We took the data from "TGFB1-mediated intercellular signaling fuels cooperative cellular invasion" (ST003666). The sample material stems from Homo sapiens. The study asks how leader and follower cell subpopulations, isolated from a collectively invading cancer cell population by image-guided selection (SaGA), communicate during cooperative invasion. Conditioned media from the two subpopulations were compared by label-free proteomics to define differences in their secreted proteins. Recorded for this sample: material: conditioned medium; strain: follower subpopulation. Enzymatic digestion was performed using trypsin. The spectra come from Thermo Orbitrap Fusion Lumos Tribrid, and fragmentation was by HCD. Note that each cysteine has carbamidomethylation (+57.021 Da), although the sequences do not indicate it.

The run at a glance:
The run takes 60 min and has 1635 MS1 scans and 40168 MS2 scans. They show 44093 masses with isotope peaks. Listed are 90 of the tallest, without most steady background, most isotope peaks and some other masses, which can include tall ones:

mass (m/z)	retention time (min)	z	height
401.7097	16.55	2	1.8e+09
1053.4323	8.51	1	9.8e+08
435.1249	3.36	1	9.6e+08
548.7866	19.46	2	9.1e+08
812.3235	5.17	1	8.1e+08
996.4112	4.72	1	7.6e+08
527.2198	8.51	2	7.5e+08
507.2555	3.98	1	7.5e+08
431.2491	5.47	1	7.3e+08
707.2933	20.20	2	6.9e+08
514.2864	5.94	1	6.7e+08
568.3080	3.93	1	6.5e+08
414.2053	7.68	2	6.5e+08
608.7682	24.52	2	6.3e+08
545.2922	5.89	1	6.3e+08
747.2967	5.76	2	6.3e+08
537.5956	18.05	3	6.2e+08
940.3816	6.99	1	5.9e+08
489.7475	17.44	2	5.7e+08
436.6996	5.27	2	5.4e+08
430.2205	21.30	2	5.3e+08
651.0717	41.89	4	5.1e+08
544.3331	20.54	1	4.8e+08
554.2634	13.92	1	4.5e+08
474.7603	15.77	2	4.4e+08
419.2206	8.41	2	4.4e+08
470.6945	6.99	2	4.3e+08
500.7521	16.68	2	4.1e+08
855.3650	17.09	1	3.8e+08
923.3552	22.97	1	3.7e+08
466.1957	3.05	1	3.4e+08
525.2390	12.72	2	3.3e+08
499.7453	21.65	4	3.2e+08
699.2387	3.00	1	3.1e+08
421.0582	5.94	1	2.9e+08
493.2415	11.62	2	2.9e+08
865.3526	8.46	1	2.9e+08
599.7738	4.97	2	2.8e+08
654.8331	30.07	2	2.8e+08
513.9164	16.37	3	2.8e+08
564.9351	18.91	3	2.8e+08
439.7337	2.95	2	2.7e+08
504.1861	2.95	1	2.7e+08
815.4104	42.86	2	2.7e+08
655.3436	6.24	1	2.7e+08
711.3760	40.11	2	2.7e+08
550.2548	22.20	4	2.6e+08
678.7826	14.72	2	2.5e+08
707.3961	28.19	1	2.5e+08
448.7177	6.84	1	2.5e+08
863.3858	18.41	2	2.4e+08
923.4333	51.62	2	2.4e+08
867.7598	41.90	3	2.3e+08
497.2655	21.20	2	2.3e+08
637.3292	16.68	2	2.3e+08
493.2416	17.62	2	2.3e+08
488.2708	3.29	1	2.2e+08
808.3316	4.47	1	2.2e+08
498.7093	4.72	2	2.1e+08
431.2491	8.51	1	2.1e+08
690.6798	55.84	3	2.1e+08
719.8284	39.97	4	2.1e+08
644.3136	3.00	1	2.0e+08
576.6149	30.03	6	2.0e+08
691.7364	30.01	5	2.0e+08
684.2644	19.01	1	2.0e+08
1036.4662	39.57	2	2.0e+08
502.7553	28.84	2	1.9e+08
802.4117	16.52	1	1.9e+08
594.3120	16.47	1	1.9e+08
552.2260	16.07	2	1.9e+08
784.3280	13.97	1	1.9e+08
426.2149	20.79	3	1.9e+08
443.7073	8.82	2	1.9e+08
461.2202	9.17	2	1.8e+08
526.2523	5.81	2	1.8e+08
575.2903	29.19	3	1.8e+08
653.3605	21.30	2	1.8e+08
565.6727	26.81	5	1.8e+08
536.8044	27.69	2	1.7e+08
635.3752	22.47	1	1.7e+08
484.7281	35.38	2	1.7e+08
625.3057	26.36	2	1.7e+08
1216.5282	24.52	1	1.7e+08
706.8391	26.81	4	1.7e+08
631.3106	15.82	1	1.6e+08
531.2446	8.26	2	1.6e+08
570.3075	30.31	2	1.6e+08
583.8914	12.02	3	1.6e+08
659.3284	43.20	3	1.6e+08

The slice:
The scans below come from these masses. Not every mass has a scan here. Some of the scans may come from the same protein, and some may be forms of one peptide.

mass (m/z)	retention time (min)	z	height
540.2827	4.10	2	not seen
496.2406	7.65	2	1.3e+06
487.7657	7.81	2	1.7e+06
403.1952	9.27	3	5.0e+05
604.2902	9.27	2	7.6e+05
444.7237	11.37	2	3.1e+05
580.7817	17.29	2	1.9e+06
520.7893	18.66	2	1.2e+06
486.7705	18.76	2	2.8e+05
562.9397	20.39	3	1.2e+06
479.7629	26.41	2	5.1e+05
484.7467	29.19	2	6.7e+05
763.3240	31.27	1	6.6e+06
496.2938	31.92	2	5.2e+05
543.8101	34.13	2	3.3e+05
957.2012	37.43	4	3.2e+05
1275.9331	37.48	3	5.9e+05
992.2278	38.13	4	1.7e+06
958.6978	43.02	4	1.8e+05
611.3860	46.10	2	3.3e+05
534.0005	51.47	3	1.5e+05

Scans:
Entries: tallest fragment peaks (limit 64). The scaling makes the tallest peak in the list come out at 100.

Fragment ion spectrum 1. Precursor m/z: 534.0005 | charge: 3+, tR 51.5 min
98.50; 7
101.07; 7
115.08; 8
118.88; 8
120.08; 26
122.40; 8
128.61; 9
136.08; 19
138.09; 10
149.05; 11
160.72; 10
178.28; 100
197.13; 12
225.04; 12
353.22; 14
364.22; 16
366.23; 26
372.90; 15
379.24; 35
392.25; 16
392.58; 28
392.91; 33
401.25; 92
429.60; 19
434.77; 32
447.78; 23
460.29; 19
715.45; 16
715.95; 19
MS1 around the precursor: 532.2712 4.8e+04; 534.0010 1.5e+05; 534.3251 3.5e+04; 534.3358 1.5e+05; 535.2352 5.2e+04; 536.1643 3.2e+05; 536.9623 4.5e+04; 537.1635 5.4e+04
Assignment: unknown

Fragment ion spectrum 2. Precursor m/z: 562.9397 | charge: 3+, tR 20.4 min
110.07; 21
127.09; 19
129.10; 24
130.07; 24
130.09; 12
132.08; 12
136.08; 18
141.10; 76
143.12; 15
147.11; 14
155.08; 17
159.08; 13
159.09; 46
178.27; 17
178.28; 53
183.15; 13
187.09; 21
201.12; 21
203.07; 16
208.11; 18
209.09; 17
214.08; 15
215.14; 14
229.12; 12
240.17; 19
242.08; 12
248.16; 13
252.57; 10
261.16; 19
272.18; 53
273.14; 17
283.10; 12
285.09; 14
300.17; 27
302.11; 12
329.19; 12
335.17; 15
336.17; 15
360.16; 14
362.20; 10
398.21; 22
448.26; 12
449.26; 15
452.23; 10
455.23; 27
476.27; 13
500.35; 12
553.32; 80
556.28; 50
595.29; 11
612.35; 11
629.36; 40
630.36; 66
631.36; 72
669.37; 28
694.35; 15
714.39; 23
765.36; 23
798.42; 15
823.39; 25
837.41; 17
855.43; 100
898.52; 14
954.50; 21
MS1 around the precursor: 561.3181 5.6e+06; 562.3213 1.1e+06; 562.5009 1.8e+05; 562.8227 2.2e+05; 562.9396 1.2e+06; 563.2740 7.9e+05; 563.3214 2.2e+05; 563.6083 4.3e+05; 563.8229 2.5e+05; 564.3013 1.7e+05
Assignment: LWDSGSSVGEITGHNK
Confidence: 99%
Close rivals: nothing close
Protein: WD repeat-containing protein 1 (WDR1, O75083)
Peaks accounted for: y8+ 855.43, a2+ 272.18, y5+ 556.28, imm. W 159.09, y6+ 669.37, y4+ 455.23, b2+ 300.17, y1-H2O+ 129.10, y3+ 398.21, imm. H 110.07, y9+ 954.50, y2+ 261.16, y8-H2O+ 837.41, y1+ 147.11, y1-NH3+ 130.09

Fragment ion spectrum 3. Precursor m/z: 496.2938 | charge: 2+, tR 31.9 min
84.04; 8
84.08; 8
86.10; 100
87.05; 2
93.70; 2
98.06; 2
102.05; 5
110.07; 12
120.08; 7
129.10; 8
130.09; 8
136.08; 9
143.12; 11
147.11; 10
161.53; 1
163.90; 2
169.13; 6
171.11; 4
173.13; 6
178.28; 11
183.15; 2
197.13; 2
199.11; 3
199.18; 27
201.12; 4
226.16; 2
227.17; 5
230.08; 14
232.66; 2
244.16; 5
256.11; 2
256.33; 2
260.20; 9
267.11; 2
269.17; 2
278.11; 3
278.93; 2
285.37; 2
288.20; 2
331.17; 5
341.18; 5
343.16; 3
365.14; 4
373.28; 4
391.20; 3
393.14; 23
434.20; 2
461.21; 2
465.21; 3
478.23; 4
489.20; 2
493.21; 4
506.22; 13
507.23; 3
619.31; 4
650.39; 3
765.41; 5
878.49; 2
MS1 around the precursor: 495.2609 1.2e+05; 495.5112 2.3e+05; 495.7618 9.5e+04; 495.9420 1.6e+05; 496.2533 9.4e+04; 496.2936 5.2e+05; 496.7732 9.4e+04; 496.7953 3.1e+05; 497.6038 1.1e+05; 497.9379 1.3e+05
Assignment: LLDNYLIK
Confidence: 99%
Close rivals: nothing close
Protein: 14-3-3 protein gamma (YWHAG, P61981)
Peaks accounted for: imm. L/I 86.10, a2+ 199.18, int(DNY) 393.14, int(DN) 230.08, int(LDNY) 506.22, y1+ 147.11, imm. Y 136.08, y2+ 260.20, imm. K-NH3 84.08, y1-H2O+ 129.10, y1-NH3+ 130.09, b2+ 227.17, y6+ 765.41, b5+ 619.31, y3+ 373.28, y5+ 650.39, int(NYL) 391.20, int(LDN) 343.16, int(NY) 278.11, y7+ 878.49, imm. N 87.05

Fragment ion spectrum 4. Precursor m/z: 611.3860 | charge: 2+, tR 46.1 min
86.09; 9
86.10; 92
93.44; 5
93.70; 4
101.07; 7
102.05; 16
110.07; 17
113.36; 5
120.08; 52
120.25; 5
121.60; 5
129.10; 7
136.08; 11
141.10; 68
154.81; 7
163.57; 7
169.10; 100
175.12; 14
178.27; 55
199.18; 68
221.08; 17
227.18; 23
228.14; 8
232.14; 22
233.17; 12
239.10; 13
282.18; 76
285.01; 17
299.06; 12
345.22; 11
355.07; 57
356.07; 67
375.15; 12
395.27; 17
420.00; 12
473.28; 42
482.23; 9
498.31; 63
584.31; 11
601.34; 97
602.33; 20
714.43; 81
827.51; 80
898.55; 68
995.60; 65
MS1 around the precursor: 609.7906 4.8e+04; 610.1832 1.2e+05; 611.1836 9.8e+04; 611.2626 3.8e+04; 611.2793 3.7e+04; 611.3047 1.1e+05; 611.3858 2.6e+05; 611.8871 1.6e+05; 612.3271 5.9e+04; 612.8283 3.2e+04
Assignment: LLPALLQQIGR
Confidence: 99%
Close rivals: nothing close
Protein: UV excision repair protein RAD23 homolog B (RAD23B, P54727)
Peaks accounted for: int(PA) 169.10, y5+ 601.34, imm. L/I 86.10, y6+ 714.43, y7+ 827.51, int(LPA) 282.18, a2+ 199.18, y8+ 898.55, int(PA-CO) 141.10, y9+ 995.60, y9++ 498.31, y4+ 473.28, b2+ 227.18, y2+ 232.14, b4+ 395.27, y1+ 175.12, y3+ 345.22, imm. Q 101.07

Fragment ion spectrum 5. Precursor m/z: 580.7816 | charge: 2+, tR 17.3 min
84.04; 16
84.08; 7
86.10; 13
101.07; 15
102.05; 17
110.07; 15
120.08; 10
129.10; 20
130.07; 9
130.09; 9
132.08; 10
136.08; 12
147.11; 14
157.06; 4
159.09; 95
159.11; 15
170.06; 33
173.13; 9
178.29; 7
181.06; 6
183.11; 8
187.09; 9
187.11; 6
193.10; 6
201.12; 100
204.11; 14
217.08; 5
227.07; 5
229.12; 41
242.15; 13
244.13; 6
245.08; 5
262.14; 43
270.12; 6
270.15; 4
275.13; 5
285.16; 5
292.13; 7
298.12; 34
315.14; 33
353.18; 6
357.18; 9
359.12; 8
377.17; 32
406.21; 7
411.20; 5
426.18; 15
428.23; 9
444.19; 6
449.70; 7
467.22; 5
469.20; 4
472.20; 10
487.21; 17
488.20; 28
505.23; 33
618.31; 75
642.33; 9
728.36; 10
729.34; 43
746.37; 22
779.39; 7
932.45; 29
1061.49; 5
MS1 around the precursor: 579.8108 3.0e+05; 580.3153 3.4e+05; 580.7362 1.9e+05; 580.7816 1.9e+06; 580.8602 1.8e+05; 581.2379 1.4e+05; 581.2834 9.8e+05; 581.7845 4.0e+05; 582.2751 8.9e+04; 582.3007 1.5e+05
Assignment: VEWQLQDDK
Confidence: 99%
Close rivals: nothing close
Protein: NPC intracellular cholesterol transporter 2 (NPC2, P61916)
Peaks accounted for: a2+ 201.12, imm. W 159.09, y5+ 618.31, y6-NH3+ 729.34, y2+ 262.14, b2+ 229.12, y4+ 505.23, int(WQ) 315.14, y3+ 377.17, y7+ 932.45, y4-NH3+ 488.20, y6+ 746.37, y1-H2O+ 129.10, y4-H2O+ 487.21, imm. E 102.05, imm. E-H2O 84.04, imm. Q 101.07, int(EWQ-H2O) 426.18, y1+ 147.11, int(QL) 242.15, imm. L/I 86.10, int(LQDD) 472.20, y6-H2O+ 728.36, int(LQD) 357.18, int(WQL) 428.23, y1-NH3+ 130.09, int(QDD) 359.12, imm. K-NH3 84.08, int(EWQ) 444.19, y2-H2O+ 244.13, y8+ 1061.49

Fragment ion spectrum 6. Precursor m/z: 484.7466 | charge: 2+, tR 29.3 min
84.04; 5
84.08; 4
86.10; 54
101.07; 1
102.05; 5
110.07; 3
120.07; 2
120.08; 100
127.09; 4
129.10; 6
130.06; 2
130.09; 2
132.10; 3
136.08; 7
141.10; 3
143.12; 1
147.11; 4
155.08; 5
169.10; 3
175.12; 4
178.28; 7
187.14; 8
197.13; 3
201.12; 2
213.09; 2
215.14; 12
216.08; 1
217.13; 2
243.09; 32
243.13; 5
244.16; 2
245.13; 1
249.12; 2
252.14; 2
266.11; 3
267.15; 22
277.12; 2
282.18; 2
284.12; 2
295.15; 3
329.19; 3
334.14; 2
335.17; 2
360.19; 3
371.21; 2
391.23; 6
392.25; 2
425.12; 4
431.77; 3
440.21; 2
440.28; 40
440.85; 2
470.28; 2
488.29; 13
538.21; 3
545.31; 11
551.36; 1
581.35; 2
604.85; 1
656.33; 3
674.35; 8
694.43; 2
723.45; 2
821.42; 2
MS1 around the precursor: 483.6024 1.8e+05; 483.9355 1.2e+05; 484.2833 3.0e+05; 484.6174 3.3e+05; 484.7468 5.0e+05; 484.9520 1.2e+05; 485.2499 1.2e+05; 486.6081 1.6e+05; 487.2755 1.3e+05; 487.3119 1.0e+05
Assignment: FFEGPPFK
Confidence: 95%
Close rivals: nothing close
Protein: WD repeat-containing protein 1 (WDR1, O75083)
Peaks accounted for: imm. F 120.08, a2+ 267.15, y4+ 488.29, y5+ 545.31, y6+ 674.35, y3+ 391.23, y1-H2O+ 129.10, imm. E 102.05, imm. E-H2O 84.04, y1+ 147.11, imm. K-NH3 84.08, y6-H2O+ 656.33, int(EGP-H2O) 266.11, b2+ 295.15, int(GPP) 252.14, y1-NH3+ 130.09, y4-H2O+ 470.28, int(EGP) 284.12, y7+ 821.42, int(FEG) 334.14

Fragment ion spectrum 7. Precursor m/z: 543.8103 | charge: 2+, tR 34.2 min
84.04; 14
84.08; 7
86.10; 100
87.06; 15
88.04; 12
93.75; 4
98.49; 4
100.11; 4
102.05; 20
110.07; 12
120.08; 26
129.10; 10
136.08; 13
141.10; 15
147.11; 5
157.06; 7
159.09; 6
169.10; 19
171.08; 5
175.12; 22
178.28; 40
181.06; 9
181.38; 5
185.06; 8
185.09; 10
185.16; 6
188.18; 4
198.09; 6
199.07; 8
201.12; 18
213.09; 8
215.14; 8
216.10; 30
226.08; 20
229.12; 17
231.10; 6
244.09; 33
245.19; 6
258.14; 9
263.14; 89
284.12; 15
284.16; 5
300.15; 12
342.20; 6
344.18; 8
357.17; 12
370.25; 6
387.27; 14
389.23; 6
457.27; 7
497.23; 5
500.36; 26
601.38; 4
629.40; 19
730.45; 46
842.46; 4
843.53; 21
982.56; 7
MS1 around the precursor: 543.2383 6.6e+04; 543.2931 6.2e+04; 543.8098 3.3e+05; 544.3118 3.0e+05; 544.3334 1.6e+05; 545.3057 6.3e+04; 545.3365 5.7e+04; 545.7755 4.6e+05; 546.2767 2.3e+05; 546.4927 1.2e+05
Assignment: NELTEILVR
Confidence: 99%
Close rivals: nothing close
Protein: Programmed cell death 6-interacting protein (PDCD6IP, Q8WUM4)
Peaks accounted for: imm. L/I 86.10, y6+ 730.45, b2+ 244.09, a2+ 216.10, y4+ 500.36, y1+ 175.12, y7+ 843.53, b2-H2O+ 226.08, imm. E 102.05, y5+ 629.40, a1+ 87.06, y3+ 387.27, imm. E-H2O 84.04, b3+ 357.17, int(LT) 215.14, int(TE-H2O) 213.09, int(ELT) 344.18, int(TE) 231.10, y3-NH3+ 370.25

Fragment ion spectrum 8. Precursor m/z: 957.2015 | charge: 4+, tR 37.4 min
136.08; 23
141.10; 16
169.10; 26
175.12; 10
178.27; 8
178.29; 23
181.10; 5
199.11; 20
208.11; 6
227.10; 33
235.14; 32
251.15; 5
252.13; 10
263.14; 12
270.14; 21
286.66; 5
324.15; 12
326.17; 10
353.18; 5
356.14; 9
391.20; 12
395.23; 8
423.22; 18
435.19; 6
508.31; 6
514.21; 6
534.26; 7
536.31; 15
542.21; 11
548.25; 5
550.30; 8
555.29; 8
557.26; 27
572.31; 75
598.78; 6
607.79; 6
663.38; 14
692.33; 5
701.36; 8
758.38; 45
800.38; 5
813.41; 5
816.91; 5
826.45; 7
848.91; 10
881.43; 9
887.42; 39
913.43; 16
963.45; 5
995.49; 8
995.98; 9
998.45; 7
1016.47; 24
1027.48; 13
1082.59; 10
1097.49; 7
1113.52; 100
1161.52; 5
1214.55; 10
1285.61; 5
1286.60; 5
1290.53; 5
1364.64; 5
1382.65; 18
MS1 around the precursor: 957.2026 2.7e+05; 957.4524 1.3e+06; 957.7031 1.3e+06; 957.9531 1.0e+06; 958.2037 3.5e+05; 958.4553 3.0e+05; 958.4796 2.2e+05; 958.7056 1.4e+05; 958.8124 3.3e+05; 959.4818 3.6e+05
Assignment: YVQPPEVIGPM[Oxidation]RPEQFSDEVEPATPEEGEPATQR
Confidence: 90%
Close rivals: nothing close
Protein: G antigen 5 (GAGE5, Q13069) (or a close relative)
Peaks accounted for: y10+ 1113.52, y5+ 572.31, y7+ 758.38, y8+ 887.42, int(PE) 227.10, a2+ 235.14, y10++ 557.26, int(PA) 169.10, y9+ 1016.47, imm. Y 136.08, int(PAT) 270.14, int(TP) 199.11, int(PPEV) 423.22, y13+ 1382.65, int(PA-CO) 141.10, int(PPEVI) 536.31, int(PPE) 324.15, b2+ 263.14, b3+ 391.20, int(PEEGE) 542.21, int(PAT-H2O) 252.13, int(PEV) 326.17, y11+ 1214.55, y1+ 175.12, int(PEE) 356.14, y5-NH3+ 555.29, y6+ 701.36, y9-H2O+ 998.45, y11++ 607.79, y11-H2O++ 598.78, int(TP-H2O) 181.10, y5++ 286.66, y12+ 1285.61, y10-H2O++ 548.25, b7+ 813.41, y13-H2O+ 1364.64

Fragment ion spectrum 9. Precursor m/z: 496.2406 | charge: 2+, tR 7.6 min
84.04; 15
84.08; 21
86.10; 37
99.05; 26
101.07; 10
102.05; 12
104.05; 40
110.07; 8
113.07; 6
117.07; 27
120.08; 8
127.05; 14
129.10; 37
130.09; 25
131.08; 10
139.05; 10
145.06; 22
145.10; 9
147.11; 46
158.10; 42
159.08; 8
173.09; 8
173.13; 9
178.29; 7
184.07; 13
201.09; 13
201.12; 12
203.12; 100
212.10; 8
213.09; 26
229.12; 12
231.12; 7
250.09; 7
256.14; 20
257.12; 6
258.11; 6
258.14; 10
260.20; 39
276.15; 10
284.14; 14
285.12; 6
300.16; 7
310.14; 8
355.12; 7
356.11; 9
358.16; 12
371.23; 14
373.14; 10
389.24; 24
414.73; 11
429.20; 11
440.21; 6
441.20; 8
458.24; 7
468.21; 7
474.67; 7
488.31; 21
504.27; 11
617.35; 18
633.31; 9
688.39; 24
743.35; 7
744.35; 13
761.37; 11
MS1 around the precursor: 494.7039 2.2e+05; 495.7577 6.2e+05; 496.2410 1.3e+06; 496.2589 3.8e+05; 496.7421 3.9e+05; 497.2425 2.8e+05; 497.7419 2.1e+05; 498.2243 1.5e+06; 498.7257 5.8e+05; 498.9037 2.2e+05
Assignment: MVQEDLEK
Confidence: 99%
Close rivals: nothing close
Protein: Moesin (MSN, P26038)
Peaks accounted for: a2+ 203.12, y1+ 147.11, imm. M 104.05, imm. L/I 86.10, y1-H2O+ 129.10, y1-NH3+ 130.09, y3+ 389.24, imm. K-NH3 84.08, imm. E-H2O 84.04, y3-H2O+ 371.23, y6-NH3+ 744.35, imm. E 102.05, int(EDL) 358.16, y4+ 504.27, y6+ 761.37, y2+ 276.15, imm. Q 101.07, int(QED) 373.14, y2-H2O+ 258.14, y5+ 633.31, int(QED-H2O) 355.12, y6-H2O+ 743.35, b2+ 231.12

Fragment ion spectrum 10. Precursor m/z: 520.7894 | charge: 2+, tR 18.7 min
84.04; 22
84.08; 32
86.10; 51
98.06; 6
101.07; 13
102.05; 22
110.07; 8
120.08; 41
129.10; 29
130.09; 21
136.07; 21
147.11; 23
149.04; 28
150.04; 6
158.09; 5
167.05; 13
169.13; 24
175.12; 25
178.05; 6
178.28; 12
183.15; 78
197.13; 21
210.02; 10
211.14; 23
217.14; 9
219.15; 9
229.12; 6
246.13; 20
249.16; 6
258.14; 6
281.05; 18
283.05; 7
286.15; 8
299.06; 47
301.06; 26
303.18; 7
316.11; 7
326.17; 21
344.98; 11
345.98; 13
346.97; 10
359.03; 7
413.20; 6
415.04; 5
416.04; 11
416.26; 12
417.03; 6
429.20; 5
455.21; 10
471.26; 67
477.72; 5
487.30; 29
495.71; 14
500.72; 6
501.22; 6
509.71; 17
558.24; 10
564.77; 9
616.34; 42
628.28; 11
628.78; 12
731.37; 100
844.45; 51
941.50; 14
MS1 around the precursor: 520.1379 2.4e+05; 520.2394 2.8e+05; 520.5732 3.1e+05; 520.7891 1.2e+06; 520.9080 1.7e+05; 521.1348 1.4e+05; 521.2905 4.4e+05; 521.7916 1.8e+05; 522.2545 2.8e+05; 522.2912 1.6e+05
Assignment: VPLDEALQR
Confidence: 99%
Close rivals: nothing close
Protein: Plectin (PLEC, Q15149)
Peaks accounted for: y6+ 731.37, y8++ 471.26, imm. L/I 86.10, y7+ 844.45, y5+ 616.34, y4+ 487.30, y1+ 175.12, a2+ 169.13, imm. E 102.05, imm. E-H2O 84.04, b2+ 197.13, int(PLD) 326.17, y8+ 941.50, imm. Q 101.07, y3+ 416.26, int(PLDE) 455.21, y2-NH3+ 286.15, y2+ 303.18, int(DEA) 316.11, y1-NH3+ 158.09, int(LDEA) 429.20

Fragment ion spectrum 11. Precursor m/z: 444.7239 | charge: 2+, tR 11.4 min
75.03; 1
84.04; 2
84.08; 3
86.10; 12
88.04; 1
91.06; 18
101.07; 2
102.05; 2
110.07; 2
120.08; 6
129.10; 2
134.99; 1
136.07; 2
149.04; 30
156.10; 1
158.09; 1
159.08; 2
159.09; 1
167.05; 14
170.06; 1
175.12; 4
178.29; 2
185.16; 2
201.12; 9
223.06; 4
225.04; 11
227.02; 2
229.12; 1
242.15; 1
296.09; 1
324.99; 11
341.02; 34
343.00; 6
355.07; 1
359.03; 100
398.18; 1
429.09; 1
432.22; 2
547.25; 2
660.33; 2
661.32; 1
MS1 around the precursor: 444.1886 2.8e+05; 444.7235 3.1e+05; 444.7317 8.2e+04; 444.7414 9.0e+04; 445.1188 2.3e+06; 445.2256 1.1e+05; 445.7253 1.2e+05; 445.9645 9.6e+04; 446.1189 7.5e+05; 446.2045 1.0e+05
Assignment: DILDQER
Confidence: 50%
Close rivals: nothing close
Protein: Spectrin alpha chain, non-erythrocytic 1 (SPTAN1, Q13813) (or a close relative), if the peptide is right
Peaks accounted for: imm. L/I 86.10, a2+ 201.12, y1+ 175.12, imm. E-H2O 84.04, y3+ 432.22, y5+ 660.33, y4+ 547.25, imm. Q 101.07, imm. E 102.05, a1+ 88.04, b2+ 229.12, y1-NH3+ 158.09

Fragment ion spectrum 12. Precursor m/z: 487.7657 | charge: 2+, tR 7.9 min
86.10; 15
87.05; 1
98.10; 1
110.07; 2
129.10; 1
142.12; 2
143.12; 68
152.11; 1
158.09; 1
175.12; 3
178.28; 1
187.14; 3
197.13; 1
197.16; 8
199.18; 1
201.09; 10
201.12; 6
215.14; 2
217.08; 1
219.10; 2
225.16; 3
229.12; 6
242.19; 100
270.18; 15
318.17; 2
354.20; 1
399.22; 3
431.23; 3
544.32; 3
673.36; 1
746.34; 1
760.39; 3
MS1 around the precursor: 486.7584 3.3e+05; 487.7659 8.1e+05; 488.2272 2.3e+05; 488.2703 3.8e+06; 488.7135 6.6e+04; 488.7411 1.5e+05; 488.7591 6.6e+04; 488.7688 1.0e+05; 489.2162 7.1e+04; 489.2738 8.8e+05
Assignment: LTSELANAR
Confidence: 90%
Close rivals: nothing close
Protein: Moesin (MSN, P26038)
Peaks accounted for: imm. L/I 86.10, y4+ 431.23, y5+ 544.32, y7+ 760.39, y1+ 175.12, a2+ 187.14, b2+ 215.14, b2-H2O+ 197.13, y1-NH3+ 158.09, imm. N 87.05, y6+ 673.36

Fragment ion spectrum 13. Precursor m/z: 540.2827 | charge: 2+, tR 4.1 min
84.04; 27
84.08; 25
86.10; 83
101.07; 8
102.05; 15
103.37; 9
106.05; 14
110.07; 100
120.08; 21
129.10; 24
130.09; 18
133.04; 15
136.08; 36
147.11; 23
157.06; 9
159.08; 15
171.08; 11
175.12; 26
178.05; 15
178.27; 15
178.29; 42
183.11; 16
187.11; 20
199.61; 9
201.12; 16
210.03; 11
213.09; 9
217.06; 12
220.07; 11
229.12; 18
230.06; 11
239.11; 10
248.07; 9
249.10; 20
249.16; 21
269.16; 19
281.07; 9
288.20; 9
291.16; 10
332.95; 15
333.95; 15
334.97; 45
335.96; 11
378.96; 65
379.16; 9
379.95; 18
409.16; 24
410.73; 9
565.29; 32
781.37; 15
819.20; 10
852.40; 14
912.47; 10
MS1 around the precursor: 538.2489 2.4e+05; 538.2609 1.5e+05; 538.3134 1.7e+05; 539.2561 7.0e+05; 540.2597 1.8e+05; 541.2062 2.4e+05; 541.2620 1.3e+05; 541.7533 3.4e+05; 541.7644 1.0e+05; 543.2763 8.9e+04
Assignment: unidentified

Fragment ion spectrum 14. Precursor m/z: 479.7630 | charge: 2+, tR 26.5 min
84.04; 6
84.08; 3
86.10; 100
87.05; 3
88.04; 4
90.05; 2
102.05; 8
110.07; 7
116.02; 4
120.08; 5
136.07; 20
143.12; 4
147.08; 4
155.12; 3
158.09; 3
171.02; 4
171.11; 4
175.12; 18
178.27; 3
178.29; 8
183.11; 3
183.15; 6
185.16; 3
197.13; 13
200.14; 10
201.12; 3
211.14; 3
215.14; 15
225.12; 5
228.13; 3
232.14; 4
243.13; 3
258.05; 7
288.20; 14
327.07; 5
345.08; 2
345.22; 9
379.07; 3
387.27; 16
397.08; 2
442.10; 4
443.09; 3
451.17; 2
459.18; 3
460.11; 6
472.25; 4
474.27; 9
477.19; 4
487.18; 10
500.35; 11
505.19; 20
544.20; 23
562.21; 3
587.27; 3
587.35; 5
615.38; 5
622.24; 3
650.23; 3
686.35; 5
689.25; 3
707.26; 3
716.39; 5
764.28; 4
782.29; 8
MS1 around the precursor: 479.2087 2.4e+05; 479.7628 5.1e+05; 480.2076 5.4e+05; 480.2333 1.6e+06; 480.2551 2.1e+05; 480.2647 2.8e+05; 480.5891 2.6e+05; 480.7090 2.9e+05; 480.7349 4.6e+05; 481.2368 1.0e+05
Assignment: ELELELGR
Confidence: 99%
Close rivals: nothing close
Protein: Plectin (PLEC, Q15149)
Peaks accounted for: imm. L/I 86.10, y1+ 175.12, a2+ 215.14, y3+ 345.22, y4+ 474.27, a1+ 102.05, imm. E-H2O 84.04, b2-H2O+ 225.12, y6+ 716.39, y5+ 587.35, y2+ 232.14, y1-NH3+ 158.09, b2+ 243.13

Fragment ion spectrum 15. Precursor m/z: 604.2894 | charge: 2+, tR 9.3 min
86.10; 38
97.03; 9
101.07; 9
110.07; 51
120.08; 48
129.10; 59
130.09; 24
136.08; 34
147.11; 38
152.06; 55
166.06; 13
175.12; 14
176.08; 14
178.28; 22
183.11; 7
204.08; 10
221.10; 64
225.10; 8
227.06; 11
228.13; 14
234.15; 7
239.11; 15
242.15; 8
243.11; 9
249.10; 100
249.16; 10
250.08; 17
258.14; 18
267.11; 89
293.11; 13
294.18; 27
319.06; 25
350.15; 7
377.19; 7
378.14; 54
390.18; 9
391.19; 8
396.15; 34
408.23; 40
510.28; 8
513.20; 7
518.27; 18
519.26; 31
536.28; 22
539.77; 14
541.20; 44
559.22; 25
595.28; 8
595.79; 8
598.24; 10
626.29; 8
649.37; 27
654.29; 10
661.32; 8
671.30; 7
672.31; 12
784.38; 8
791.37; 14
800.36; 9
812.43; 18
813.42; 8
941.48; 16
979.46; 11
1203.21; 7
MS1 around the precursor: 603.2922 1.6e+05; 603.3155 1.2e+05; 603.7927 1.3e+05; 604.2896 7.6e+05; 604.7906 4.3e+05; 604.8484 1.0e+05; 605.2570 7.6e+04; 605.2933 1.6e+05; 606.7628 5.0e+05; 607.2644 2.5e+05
Assignment: EHEYIQNFK
Confidence: 99%
Close rivals: nothing close
Protein: Microtubule-associated protein RP/EB family member 1 (MAPRE1, Q15691)
Peaks accounted for: b2-H2O+ 249.10, b2+ 267.11, y1-H2O+ 129.10, b3-H2O+ 378.14, imm. H 110.07, imm. F 120.08, b4-H2O+ 541.20, y3+ 408.23, imm. L/I 86.10, y1+ 147.11, b3+ 396.15, imm. Y 136.08, y4-NH3+ 519.26, y5+ 649.37, y2+ 294.18, b4+ 559.22, y1-NH3+ 130.09, y4+ 536.28, y6+ 812.43, y4-H2O+ 518.27, y7+ 941.48, a2+ 239.11, y8++ 539.77, int(EY) 293.11, b5+ 672.31, b5-H2O+ 654.29, imm. Q 101.07, int(QNF) 390.18, b6+ 800.36, int(QN) 243.11, y3-NH3+ 391.19, int(IQ) 242.15, parent-H2O++ 595.28

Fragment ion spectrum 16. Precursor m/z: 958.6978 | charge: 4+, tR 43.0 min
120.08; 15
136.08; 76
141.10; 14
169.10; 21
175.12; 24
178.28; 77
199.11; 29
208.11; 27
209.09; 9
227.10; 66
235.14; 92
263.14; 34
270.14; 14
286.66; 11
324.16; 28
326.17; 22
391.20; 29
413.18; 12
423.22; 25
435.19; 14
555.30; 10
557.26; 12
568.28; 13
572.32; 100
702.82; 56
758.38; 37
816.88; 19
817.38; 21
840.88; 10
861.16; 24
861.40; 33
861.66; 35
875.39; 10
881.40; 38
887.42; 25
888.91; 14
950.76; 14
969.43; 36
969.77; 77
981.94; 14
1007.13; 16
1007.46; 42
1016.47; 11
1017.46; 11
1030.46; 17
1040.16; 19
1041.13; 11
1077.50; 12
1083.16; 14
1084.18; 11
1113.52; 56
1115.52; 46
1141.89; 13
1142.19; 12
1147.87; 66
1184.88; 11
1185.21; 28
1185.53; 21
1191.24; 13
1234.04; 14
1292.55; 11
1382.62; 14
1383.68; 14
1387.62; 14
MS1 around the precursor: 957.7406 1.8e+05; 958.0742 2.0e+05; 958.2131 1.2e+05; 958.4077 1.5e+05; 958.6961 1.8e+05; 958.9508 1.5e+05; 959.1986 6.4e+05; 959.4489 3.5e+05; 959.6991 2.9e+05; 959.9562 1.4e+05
Assignment: YVQPPEVIGPMRPEQFSDEVEPATPEEGEPATQR and a sodium ion in place of a proton (+21.982 Da), position not fixed by the fragments
Confidence: 40%
Close rivals: nothing close
Protein: G antigen 5 (GAGE5, Q13069) (or a close relative), if the peptide is right
Peaks accounted for: y5+ 572.32, a2+ 235.14, y26+++ isotope 969.77, imm. Y 136.08, int(PE) 227.10, y31+++ 1147.87, y10+ 1113.52, y30+++ 1115.52, y27+++ isotope 1007.46, y16++ 881.40, y7+ 758.38, y26+++ 969.43, y31++++ 2nd isotope 861.66, b2+ 263.14, y31++++ isotope 861.40, b3+ 391.20, int(TP) 199.11, int(PPE) 324.16, y8+ 887.42, int(PPEV) 423.22, y31++++ 861.16, y1+ 175.12, int(PEV) 326.17, y15++ isotope 817.38, int(PA) 169.10, y15++ 816.88, y28+++ 1040.16, y27+++ 1007.13, imm. F 120.08, y29+++ 1083.16, int(PA-CO) 141.10, int(PAT) 270.14, b5-NH3+ 568.28, y10++ 557.26, y9+ 1016.47, y5++ 286.66, int(PE-H2O) 209.09

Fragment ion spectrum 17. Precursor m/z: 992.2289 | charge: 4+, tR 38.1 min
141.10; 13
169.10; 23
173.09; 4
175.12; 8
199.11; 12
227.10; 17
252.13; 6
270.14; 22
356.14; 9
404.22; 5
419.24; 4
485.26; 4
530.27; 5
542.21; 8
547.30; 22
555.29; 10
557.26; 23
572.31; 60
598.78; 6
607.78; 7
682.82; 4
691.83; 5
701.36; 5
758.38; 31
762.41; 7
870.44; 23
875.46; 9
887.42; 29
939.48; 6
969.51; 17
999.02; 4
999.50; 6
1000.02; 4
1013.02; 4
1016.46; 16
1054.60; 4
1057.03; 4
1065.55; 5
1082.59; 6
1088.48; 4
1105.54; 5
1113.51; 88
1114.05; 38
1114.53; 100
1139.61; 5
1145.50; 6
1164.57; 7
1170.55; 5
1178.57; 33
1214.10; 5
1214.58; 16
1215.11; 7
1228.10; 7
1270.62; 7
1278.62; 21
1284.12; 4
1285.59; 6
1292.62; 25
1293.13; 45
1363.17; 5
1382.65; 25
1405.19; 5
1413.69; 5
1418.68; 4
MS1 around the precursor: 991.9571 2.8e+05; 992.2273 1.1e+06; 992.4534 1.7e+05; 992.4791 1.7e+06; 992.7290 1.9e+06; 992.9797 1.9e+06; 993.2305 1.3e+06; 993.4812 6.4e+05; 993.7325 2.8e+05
Compared with scan 8, the neutral mass is about 140.11 Da heavier. Shared peaks include that scan's y7+, y8+, y9+, y10+, y10++, y11++, y12+ and y13+.
Assignment: RYVQPPEVIGPMRPEQFSDEVEPATPEEGEPATQR
Confidence: 99%
Close rivals: nothing close
Protein: G antigen 5 (GAGE5, Q13069) (or a close relative)
Peaks accounted for: y10+ 1113.51, y5+ 572.31, b22++ isotope 1293.13, b19++ 1114.05, b20++ 1178.57, y7+ 758.38, y8+ 887.42, y13+ 1382.65, b22++ 1292.62, y10++ 557.26, int(PA) 169.10, b7+ 870.44, b4+ 547.30, int(PAT) 270.14, int(PE) 227.10, b8+ 969.51, y9+ 1016.46, int(PA-CO) 141.10, int(TP) 199.11, y5-NH3+ 555.29, int(PEE) 356.14, b15++ 875.46, int(PEEGE) 542.21, y1+ 175.12, b21++ 1228.10, b13++ 762.41, y11++ 607.78, int(PAT-H2O) 252.13, b9+ 1082.59, b16++ 939.48, y12+ 1285.59, y11-H2O++ 598.78, b10+ 1139.61, b19-NH3++ 1105.54, y3+ 404.22, y6+ 701.36, b4-NH3+ 530.27, y13++ 691.83, b17++ 1013.02, y13-H2O++ 682.82, b22-NH3++ 1284.12, int(AT) 173.09, a9+ 1054.60, b8++ 485.26, b3+ 419.24, b25-NH3++ 1418.68

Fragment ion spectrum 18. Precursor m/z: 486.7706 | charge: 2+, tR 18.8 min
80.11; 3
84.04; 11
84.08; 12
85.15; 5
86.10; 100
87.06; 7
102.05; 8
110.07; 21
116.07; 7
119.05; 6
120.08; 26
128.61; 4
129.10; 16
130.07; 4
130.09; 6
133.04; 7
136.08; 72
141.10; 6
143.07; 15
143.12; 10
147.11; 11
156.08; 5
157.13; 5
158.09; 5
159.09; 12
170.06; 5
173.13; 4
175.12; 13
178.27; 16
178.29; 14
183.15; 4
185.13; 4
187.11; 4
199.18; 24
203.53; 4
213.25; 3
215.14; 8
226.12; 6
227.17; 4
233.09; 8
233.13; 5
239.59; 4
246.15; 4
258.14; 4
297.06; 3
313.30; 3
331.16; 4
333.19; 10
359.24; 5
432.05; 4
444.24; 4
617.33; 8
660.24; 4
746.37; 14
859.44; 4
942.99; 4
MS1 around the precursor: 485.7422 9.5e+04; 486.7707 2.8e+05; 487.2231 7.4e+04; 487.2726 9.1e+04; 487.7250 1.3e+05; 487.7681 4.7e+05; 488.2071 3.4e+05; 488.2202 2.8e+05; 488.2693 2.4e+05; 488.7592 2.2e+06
Assignment: LLEEELAR
Confidence: 85%
Close rivals: nothing close
Protein: Plectin (PLEC, Q15149)
Peaks accounted for: imm. L/I 86.10, a2+ 199.18, y6+ 746.37, y1+ 175.12, imm. E-H2O 84.04, y5+ 617.33, imm. E 102.05, y1-NH3+ 158.09, y3+ 359.24, y7+ 859.44, b2+ 227.17, y2+ 246.15

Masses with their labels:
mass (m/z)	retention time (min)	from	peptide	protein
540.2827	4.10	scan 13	unlabelled	-
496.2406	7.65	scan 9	MVQEDLEK	MSN
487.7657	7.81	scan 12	LTSELANAR	MSN
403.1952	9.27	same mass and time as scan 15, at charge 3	EHEYIQNFK	MAPRE1
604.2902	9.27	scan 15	EHEYIQNFK	MAPRE1
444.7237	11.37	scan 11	DILDQER (uncertain)	SPTAN1 (or a close relative), if the peptide is right
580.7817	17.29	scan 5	VEWQLQDDK	NPC2
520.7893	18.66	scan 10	VPLDEALQR	PLEC
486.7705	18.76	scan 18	LLEEELAR	PLEC
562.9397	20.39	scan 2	LWDSGSSVGEITGHNK	WDR1
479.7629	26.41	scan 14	ELELELGR	PLEC
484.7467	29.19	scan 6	FFEGPPFK	WDR1
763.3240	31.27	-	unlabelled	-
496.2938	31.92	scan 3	LLDNYLIK	YWHAG
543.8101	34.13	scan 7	NELTEILVR	PDCD6IP
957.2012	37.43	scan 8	YVQPPEVIGPM[Oxidation]RPEQFSDEVEPATPEEGEPATQR	GAGE5 (or a close relative)
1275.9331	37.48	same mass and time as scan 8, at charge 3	YVQPPEVIGPM[Oxidation]RPEQFSDEVEPATPEEGEPATQR	GAGE5 (or a close relative)
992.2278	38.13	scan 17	RYVQPPEVIGPMRPEQFSDEVEPATPEEGEPATQR	GAGE5 (or a close relative)
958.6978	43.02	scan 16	YVQPPEVIGPMRPEQFSDEVEPATPEEGEPATQR + a sodium ion in place of a proton (+21.982 Da) (site open) (only a guess)	GAGE5 (or a close relative), if the peptide is right
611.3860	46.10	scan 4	LLPALLQQIGR	RAD23B
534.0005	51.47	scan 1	unlabelled	-

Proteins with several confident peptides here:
- Scans 2 and 6: 2 peptides of WD repeat-containing protein 1 (WDR1, O75083). These scans cover residues 132-147 and 173-180 of its 606 residues.
- Scans 8 and 17: 2 peptides of G antigen 5 (GAGE5, Q13069). These scans cover residues 16-50 of its 117 residues. Each could also come from a close relative. Scan 16 may belong here too.
- Scans 9 and 12: 2 peptides of Moesin (MSN, P26038). These scans cover residues 451-458 and 525-533 of its 577 residues.
- Scans 10, 14 and 18: 3 peptides of Plectin (PLEC, Q15149). These scans cover residues 1868-1875, 2080-2087 and 4543-4551 of its 4684 residues.